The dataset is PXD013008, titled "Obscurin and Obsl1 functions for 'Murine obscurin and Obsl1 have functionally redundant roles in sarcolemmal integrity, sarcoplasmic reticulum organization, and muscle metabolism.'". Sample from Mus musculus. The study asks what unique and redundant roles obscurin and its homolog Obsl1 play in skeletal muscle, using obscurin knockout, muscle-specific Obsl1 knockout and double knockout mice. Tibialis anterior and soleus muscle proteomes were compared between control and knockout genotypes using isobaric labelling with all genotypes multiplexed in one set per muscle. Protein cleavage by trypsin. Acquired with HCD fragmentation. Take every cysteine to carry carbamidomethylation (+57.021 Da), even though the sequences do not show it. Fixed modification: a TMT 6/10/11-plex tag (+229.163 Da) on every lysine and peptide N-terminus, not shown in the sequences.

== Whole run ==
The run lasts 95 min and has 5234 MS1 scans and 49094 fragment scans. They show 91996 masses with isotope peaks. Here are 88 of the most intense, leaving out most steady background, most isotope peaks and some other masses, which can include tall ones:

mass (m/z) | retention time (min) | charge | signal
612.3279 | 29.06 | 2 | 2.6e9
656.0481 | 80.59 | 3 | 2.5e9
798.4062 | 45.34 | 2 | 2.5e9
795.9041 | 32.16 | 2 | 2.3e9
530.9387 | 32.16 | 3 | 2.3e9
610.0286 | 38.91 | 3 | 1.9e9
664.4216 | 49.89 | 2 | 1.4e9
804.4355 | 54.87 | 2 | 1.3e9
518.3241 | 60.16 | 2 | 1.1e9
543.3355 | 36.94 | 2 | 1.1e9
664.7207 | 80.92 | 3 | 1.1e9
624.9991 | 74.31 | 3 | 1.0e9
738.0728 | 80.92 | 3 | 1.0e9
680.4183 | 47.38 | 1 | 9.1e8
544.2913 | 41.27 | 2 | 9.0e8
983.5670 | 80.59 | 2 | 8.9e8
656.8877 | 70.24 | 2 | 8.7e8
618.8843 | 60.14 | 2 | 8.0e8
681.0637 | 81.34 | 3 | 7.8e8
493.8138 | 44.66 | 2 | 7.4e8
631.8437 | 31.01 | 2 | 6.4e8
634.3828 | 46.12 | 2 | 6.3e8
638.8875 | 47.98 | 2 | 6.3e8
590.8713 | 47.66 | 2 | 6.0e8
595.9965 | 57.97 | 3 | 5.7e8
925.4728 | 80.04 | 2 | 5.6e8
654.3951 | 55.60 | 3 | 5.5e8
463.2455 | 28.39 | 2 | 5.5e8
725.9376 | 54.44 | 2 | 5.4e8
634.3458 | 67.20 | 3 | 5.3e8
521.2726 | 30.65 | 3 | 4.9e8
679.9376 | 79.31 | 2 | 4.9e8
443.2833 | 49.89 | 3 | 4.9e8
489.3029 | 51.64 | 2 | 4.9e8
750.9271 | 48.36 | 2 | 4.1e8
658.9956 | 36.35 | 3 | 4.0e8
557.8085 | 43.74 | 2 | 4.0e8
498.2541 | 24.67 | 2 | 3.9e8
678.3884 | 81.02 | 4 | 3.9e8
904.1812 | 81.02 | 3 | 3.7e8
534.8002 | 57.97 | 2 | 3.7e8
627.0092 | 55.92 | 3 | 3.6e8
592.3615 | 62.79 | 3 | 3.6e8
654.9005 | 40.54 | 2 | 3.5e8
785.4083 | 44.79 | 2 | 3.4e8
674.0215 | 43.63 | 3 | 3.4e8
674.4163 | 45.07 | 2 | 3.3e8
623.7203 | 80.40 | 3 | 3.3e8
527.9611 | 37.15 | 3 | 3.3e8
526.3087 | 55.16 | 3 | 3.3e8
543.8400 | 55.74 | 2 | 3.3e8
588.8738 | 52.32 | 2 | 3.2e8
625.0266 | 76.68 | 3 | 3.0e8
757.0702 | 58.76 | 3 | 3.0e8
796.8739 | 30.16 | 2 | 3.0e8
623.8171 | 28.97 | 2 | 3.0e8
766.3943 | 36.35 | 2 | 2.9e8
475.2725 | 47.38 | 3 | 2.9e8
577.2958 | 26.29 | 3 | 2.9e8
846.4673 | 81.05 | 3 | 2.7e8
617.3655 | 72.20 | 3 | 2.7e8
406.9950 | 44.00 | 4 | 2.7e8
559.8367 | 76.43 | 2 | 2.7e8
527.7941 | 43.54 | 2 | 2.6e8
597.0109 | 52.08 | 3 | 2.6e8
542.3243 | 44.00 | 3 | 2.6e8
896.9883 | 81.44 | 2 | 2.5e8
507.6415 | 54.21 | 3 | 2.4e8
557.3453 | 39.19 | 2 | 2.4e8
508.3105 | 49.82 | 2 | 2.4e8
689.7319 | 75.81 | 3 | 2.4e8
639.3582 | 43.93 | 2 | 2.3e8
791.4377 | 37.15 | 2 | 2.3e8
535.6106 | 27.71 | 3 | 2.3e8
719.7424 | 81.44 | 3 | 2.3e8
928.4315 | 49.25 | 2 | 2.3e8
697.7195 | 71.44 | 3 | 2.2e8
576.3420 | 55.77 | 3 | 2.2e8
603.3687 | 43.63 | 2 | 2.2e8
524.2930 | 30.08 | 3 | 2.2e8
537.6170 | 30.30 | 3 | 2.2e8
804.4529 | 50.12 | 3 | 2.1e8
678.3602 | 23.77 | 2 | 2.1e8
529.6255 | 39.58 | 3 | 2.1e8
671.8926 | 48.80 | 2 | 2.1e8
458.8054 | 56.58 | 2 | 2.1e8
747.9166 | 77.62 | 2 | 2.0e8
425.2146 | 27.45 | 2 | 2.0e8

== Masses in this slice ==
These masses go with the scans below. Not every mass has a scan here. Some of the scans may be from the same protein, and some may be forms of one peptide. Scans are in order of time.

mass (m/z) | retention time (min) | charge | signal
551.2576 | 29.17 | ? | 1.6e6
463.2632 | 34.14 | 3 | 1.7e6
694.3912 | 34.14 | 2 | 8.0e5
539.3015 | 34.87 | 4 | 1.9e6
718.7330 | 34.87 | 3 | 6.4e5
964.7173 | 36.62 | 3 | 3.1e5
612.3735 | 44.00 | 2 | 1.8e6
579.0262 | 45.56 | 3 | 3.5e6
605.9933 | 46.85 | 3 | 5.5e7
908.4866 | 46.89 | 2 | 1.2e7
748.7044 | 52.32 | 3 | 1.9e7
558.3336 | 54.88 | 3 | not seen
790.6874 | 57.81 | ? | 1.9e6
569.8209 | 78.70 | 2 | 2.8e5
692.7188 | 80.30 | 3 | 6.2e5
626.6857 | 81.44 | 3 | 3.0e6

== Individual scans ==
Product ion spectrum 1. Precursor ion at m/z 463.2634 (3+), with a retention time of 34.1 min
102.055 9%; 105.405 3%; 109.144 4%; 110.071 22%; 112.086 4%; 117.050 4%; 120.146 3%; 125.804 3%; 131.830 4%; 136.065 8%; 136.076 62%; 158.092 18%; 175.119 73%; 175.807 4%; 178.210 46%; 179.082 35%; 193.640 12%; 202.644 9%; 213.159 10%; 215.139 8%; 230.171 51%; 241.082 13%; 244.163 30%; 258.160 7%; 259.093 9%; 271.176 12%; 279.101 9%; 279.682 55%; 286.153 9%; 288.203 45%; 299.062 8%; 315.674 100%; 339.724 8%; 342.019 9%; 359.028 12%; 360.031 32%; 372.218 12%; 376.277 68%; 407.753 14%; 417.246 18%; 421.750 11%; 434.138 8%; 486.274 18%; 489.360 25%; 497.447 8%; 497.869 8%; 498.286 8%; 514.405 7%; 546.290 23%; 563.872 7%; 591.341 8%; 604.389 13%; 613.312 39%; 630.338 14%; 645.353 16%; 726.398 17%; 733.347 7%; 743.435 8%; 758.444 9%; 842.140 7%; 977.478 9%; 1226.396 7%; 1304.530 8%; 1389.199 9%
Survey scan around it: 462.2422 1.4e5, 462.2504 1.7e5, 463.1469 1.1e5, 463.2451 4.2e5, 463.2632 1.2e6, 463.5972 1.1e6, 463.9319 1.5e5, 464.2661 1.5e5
Candidates, best first: {"REDLVEEIR": 0.99}
Source protein: Histidine--tRNA ligase, cytoplasmic (Hars1, Q61035)
Assigned peaks:
175.119 → y1 +R
288.203 → y2 +I
417.246 → y3 +E
546.290 → y4 +E
645.353 → y5 +V
758.444 → y6 +L
193.640 → b1++ +R
258.160 → b2++ +E
630.338 → b3 +D
315.674 → b3++
743.435 → b4 +L
372.218 → b4++
421.750 → b5++ +V
486.274 → b6++ +E
158.092 → y1-NH3
271.176 → y2-NH3
498.286 → b2-NH3
613.312 → b3-NH3
726.398 → b4-NH3
102.055 → imm E
112.086 → imm R-NH3
230.171 → intact tag

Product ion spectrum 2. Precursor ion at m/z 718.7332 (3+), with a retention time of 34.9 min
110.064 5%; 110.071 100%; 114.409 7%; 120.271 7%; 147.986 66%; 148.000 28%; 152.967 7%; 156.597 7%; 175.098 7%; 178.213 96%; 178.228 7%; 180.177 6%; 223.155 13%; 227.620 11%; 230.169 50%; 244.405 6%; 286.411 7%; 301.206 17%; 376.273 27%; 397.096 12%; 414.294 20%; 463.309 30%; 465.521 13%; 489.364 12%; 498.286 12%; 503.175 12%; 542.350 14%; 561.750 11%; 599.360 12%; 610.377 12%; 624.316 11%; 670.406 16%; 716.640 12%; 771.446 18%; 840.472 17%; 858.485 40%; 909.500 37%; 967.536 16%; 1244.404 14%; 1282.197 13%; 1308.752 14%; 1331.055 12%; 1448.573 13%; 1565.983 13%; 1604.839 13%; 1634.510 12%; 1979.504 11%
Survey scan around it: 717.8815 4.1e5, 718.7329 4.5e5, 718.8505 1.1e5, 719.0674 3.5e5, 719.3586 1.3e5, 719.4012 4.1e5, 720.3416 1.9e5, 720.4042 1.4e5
Candidates, best first: {"AIQGATSHHLGQNFSK": 0.99}
Source protein: Bifunctional glutamate/proline--tRNA ligase (Eprs1, Q8CGC7)
Assigned peaks:
376.273 → y1 +K
463.309 → y2 +S
610.377 → y3 +F
909.500 → y6 +GQN
301.206 → b1 +A
414.294 → b2 +I
542.350 → b3 +Q
599.360 → b4 +G
670.406 → b5 +A
771.446 → b6 +T
858.485 → b7 +S
498.286 → b8++ +H
223.155 → y2-H2O++
840.472 → b7-H2O
110.071 → imm H
230.169 → intact tag

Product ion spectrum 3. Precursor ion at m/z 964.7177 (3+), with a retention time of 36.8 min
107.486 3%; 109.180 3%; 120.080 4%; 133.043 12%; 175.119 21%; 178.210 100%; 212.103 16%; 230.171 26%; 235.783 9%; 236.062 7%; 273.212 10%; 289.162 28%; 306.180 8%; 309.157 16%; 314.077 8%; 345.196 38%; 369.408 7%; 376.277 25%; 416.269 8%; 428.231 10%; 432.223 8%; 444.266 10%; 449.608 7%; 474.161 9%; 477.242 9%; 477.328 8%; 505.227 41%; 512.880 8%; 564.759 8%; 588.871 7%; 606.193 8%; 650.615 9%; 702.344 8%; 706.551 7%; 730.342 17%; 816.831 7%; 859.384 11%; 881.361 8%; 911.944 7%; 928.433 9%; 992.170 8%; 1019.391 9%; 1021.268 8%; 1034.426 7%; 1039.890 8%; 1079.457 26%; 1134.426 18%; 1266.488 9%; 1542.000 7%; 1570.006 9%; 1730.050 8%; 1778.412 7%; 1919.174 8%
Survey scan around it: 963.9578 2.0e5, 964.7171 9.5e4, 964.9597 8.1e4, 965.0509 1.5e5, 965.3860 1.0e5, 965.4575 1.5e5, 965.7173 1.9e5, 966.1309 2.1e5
Candidates, best first: {"DCPQECDCPPNFPTAM[Oxidation]YCDNR": 0.90}
Source protein: Fibromodulin (Fmod, P50608)
Assigned peaks:
175.119 → y1 +R
289.162 → y2 +N
345.196 → b1 +D
505.227 → b2 +C
730.342 → b4 +PQ
859.384 → b5 +E
1134.426 → b7 +CD
881.361 → y7-CH4SO
1079.457 → y9-CH4SO
477.242 → a2
702.344 → a4
309.157 → internal PPN
120.080 → imm F
133.043 → imm C(cam)
230.171 → intact tag

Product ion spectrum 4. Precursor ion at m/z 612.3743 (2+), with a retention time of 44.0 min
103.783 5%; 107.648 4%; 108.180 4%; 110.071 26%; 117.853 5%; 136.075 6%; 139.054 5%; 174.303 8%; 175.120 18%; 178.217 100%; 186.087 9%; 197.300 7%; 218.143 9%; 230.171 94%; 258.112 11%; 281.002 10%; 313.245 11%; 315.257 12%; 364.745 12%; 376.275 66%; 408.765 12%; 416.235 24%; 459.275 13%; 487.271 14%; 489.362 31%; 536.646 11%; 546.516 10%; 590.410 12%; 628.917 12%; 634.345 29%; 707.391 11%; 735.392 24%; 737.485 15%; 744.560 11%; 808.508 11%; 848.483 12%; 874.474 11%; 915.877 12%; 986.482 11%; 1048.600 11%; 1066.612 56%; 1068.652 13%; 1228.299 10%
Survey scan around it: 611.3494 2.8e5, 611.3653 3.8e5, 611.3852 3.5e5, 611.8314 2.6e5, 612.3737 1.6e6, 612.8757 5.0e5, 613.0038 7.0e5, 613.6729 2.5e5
Candidates, best first: {"GEAFTLK": 0.99}
Source protein: Pregnancy zone protein (Pzp, Q61838) (or a close relative)
Assigned peaks:
376.275 → y1 +K
489.362 → y2 +L
590.410 → y3 +T
737.485 → y4 +F
808.508 → y5 +A
416.235 → b2 +GE
487.271 → b3 +A
634.345 → b4 +F
735.392 → b5 +T
848.483 → b6 +L
459.275 → a3
707.391 → a5
230.171 → intact tag

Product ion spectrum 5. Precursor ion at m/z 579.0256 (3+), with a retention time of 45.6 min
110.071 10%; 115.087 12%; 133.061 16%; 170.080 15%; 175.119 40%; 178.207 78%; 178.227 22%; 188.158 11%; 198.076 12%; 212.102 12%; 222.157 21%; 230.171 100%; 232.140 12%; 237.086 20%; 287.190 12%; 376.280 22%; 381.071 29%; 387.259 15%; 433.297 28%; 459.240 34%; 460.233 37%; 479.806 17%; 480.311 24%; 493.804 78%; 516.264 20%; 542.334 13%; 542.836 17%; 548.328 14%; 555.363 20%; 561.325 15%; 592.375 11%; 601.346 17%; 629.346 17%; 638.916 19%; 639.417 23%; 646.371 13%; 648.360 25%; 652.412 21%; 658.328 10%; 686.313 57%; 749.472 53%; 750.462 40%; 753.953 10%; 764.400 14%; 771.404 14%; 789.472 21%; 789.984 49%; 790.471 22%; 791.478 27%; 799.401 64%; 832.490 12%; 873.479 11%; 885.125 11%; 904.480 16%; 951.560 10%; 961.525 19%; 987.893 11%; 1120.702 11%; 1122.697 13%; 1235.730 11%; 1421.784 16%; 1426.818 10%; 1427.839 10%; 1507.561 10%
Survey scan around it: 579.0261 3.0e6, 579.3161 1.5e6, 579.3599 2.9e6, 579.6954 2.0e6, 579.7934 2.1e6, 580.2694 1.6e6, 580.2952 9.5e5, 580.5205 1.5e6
Candidates, best first: {"GGDGIKPPPIIGR": 0.99}
Source protein: Obg-like ATPase 1 (Ola1, Q9CZ30)
Assigned peaks:
175.119 → y1 +R
232.140 → y2 +G
555.363 → y5 +PII
652.412 → y6 +P
749.472 → y7 +P
638.916 → y10++ +GIK
287.190 → b1 +G
459.240 → b3 +GD
516.264 → b4 +G
629.346 → b5 +I
493.804 → b6++ +K
542.334 → b7++ +P
230.171 → intact tag
542.836 → b7++ isotope
639.417 → y10++ isotope

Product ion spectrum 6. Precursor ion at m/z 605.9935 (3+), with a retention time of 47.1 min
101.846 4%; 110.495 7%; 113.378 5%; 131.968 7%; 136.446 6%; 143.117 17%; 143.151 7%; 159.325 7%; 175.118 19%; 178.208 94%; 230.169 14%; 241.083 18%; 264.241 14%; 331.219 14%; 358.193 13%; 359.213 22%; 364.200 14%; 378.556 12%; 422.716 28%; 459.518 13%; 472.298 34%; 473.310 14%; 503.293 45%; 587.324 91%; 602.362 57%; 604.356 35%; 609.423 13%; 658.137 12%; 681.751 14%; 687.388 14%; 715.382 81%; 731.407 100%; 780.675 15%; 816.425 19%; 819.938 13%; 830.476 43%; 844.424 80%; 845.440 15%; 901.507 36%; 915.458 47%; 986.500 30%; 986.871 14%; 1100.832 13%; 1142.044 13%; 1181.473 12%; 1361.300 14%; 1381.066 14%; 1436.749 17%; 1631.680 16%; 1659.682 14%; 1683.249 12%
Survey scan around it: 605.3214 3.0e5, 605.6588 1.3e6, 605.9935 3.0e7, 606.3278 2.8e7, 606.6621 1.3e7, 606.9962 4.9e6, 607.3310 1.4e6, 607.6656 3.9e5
Candidates, best first: {"EIDQEAAVEVSQLR": 0.99}
Source protein: Cytochrome b-c1 complex subunit Rieske, mitochondrial (Uqcrfs1, Q9CR68)
Assigned peaks:
175.118 → y1 +R
503.293 → y4 +SQL
602.362 → y5 +V
731.407 → y6 +E
830.476 → y7 +V
901.507 → y8 +A
359.213 → b1 +E
472.298 → b2 +I
587.324 → b3 +D
715.382 → b4 +Q
844.424 → b5 +E
915.458 → b6 +A
986.500 → b7 +A
331.219 → a1
687.388 → a4
230.169 → intact tag

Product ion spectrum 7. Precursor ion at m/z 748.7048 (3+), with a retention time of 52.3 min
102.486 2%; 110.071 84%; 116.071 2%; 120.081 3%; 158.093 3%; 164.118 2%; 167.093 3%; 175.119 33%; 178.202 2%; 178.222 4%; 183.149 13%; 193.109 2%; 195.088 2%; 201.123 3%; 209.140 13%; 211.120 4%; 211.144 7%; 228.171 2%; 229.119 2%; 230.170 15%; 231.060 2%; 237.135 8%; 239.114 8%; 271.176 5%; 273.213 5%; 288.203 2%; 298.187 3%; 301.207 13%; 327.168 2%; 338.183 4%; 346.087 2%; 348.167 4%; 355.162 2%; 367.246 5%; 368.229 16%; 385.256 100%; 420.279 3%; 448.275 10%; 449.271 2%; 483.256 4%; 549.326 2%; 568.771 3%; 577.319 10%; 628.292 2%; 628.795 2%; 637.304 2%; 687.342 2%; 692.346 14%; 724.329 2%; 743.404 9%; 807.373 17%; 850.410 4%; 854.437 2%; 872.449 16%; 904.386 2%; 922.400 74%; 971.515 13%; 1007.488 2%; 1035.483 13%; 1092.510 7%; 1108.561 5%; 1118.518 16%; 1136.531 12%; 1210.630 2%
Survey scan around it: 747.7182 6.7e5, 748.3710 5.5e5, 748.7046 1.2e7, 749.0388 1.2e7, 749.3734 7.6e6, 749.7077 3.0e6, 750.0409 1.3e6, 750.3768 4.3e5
Candidates, best first: {"AFEDDDITHVEGSVDPIR": 0.99}
Source protein: Obg-like ATPase 1 (Ola1, Q9CZ30)
Assigned peaks:
175.119 → y1 +R
288.203 → y2 +I
385.256 → y3 +P
743.404 → y7
872.449 → y8 +E
971.515 → y9 +V
301.207 → b1 +A
448.275 → b2 +F
577.319 → b3 +E
692.346 → b4 +D
807.373 → b5 +D
922.400 → b6 +D
1035.483 → b7 +I
1136.531 → b8 +T
637.304 → b9++ +H
158.093 → y1-NH3
271.176 → y2-NH3
367.246 → y3-H2O
368.229 → y3-NH3
483.256 → y4-NH3
854.437 → y8-H2O
904.386 → b6-H2O
1118.518 → b8-H2O
628.292 → b9-H2O++
273.213 → a1
420.279 → a2
549.326 → a3
1007.488 → a7
183.149 → internal PI-CO
201.123 → internal DI-CO
209.140 → internal HV-CO
211.120 → internal TH-CO
211.144 → internal PI
229.119 → internal DI
231.060 → internal DD
237.135 → internal HV
239.114 → internal TH
338.183 → internal THV
346.087 → internal DDD
110.071 → imm H
120.081 → imm F
230.170 → intact tag
628.795 → b9-H2O++ isotope

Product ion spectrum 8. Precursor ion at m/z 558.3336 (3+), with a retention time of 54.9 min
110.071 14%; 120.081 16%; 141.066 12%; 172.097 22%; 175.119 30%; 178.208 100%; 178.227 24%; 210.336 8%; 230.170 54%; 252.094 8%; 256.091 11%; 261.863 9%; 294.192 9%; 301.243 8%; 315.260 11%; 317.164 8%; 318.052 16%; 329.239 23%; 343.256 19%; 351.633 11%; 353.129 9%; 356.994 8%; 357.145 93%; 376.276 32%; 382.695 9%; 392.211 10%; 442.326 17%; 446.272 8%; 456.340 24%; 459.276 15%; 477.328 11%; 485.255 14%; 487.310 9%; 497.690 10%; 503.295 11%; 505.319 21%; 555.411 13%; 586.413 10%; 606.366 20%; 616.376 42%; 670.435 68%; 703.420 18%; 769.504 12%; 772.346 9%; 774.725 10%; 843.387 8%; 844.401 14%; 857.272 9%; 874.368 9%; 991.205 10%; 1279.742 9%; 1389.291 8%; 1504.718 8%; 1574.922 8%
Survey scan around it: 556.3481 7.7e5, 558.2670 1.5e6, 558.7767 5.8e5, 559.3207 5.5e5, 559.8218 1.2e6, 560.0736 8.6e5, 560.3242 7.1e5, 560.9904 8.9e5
Candidates, best first: {"ILVDVSNPTEK": 0.99}
Source protein: Metalloreductase STEAP3 (Steap3, Q8CI59)
Assigned peaks:
376.276 → y1 +K
505.319 → y2 +E
606.366 → y3 +T
703.420 → y4 +P
343.256 → b1 +I
456.340 → b2 +L
555.411 → b3 +V
670.435 → b4 +D
769.504 → b5 +V
487.310 → y2-H2O
315.260 → a1
230.170 → intact tag

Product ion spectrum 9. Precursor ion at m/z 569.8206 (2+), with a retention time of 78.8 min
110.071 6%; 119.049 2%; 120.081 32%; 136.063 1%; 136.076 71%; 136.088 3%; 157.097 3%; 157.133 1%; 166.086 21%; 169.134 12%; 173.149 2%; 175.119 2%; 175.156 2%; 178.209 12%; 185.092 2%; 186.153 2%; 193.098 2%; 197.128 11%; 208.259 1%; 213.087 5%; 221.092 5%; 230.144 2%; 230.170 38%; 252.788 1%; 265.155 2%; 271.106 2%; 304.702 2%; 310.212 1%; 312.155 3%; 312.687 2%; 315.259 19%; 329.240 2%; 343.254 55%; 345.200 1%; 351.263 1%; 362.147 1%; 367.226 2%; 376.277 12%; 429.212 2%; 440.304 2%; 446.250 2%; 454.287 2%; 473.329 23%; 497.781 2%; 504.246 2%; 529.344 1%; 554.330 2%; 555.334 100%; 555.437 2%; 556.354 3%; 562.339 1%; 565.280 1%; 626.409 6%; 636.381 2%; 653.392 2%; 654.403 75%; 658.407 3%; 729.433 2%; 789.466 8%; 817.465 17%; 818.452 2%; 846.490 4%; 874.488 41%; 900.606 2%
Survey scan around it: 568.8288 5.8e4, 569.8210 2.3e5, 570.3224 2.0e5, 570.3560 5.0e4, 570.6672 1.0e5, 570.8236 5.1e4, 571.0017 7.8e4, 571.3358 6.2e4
Candidates, best first: {"LPDVYGVF": 0.99}
Source protein: Dolichyl-diphosphooligosaccharide--protein glycosyltransferase 48 kDa subunit (Ddost, O54734)
Assigned peaks:
166.086 → y1 +F
265.155 → y2 +V
343.254 → b1 +L
440.304 → b2 +P
555.334 → b3 +D
654.403 → b4 +V
817.465 → b5 +Y
874.488 → b6 +G
315.259 → a1
626.409 → a4
789.466 → a5
846.490 → a6
157.097 → internal GV
185.092 → internal PD-CO
193.098 → internal YG-CO
213.087 → internal PD
221.092 → internal YG
312.155 → internal PDV
120.081 → imm F
136.076 → imm Y
230.170 → intact tag

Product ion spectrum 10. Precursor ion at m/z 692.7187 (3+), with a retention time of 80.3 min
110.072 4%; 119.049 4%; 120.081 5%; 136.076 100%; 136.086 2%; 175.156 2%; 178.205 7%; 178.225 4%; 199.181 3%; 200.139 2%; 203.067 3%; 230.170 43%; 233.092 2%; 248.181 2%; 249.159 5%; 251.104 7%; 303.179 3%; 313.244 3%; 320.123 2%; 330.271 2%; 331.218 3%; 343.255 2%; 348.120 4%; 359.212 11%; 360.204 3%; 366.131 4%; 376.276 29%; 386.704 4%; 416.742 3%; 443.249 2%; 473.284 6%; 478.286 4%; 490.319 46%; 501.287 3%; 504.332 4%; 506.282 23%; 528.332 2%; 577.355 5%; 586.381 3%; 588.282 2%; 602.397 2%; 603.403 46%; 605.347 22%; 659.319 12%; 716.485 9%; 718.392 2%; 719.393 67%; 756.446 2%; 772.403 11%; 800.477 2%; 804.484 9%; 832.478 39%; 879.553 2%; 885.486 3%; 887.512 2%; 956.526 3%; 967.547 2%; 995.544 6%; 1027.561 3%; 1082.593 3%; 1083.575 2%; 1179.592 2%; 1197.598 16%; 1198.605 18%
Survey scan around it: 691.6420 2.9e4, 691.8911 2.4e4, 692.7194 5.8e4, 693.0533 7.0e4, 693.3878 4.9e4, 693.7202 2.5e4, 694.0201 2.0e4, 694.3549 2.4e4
Candidates, best first: {"EFVNLYSDYILNK": 0.99}
Source protein: Ubiquitin-protein ligase E3A (Ube3a, O08759)
Assigned peaks:
376.276 → y1 +K
490.319 → y2 +N
603.403 → y3 +L
716.485 → y4 +I
879.553 → y5 +Y
359.212 → b1 +E
506.282 → b2 +F
605.347 → b3 +V
719.393 → b4 +N
832.478 → b5 +L
995.544 → b6 +Y
1197.598 → b8 +SD
586.381 → y3-NH3
1179.592 → b8-H2O
331.218 → a1
478.286 → a2
577.355 → a3
804.484 → a5
967.547 → a6
203.067 → internal SD
233.092 → internal YS-H2O
251.104 → internal YS
348.120 → internal YSD-H2O
366.131 → internal YSD
120.081 → imm F
136.076 → imm Y
230.170 → intact tag
1198.605 → b8 isotope

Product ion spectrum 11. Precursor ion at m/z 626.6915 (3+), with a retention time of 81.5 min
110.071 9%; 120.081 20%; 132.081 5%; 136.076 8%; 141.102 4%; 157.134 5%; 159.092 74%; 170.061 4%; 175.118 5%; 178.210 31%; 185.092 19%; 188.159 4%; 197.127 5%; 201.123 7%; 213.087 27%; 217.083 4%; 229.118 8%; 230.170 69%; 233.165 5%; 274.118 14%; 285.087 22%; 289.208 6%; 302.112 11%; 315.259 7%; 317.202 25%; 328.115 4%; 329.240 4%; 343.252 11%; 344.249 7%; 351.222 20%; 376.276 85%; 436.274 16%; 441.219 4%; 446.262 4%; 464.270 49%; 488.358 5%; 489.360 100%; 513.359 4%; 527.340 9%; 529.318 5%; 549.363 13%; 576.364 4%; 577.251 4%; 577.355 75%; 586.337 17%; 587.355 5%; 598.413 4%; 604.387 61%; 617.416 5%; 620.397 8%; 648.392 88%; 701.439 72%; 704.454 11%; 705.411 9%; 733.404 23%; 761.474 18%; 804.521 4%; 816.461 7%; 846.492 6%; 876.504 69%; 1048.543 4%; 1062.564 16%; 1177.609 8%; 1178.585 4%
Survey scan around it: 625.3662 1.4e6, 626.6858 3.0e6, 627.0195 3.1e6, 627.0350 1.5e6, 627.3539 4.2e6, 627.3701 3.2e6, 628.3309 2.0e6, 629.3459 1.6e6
Candidates, best first: {"SFLALDWDPDLK": 0.90}
Source protein: Ubiquitin carboxyl-terminal hydrolase 15 (Usp15, Q8R5H1)
Assigned peaks:
376.276 → y1 +K
489.360 → y2 +L
604.387 → y3 +D
701.439 → y4 +P
351.222 → y4++
816.461 → y5 +D
317.202 → b1 +S
464.270 → b2 +F
577.355 → b3 +L
648.392 → b4 +A
761.474 → b5 +L
876.504 → b6 +D
1177.609 → b8 +WD
587.355 → y3-NH3
446.262 → b2-H2O
289.208 → a1
436.274 → a2
549.363 → a3
620.397 → a4
185.092 → internal DP-CO
201.123 → internal LD-CO
213.087 → internal DP
229.118 → internal LD
274.118 → internal DW-CO
302.112 → internal DW
328.115 → internal DPD
120.081 → imm F
159.092 → imm W
230.170 → intact tag

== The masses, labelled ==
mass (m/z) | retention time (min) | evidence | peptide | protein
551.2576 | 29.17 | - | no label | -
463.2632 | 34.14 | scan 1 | REDLVEEIR | Hars1
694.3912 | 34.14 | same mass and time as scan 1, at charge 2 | REDLVEEIR | Hars1
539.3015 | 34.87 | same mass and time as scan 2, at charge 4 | AIQGATSHHLGQNFSK | Eprs1
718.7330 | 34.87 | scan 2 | AIQGATSHHLGQNFSK | Eprs1
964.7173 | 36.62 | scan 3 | DCPQECDCPPNFPTAM[Oxidation]YCDNR | Fmod
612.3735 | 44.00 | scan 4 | GEAFTLK | Pzp (or a close relative)
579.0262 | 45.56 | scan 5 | GGDGIKPPPIIGR | Ola1
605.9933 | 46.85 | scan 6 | EIDQEAAVEVSQLR | Uqcrfs1
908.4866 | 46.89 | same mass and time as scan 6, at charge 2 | EIDQEAAVEVSQLR | Uqcrfs1
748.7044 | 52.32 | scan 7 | AFEDDDITHVEGSVDPIR | Ola1
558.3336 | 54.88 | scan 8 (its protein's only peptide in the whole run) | ILVDVSNPTEK | Steap3 (rests on one peptide)
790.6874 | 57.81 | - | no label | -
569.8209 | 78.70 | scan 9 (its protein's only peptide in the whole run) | LPDVYGVF | Ddost (rests on one peptide)
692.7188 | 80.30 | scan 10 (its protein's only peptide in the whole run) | EFVNLYSDYILNK | Ube3a (rests on one peptide)
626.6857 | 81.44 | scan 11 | SFLALDWDPDLK | Usp15

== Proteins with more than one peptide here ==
- Scans 5 and 7: 2 peptides of Obg-like ATPase 1 (Ola1, Q9CZ30). These scans cover residues 6-18 and 126-143 of its 396 residues.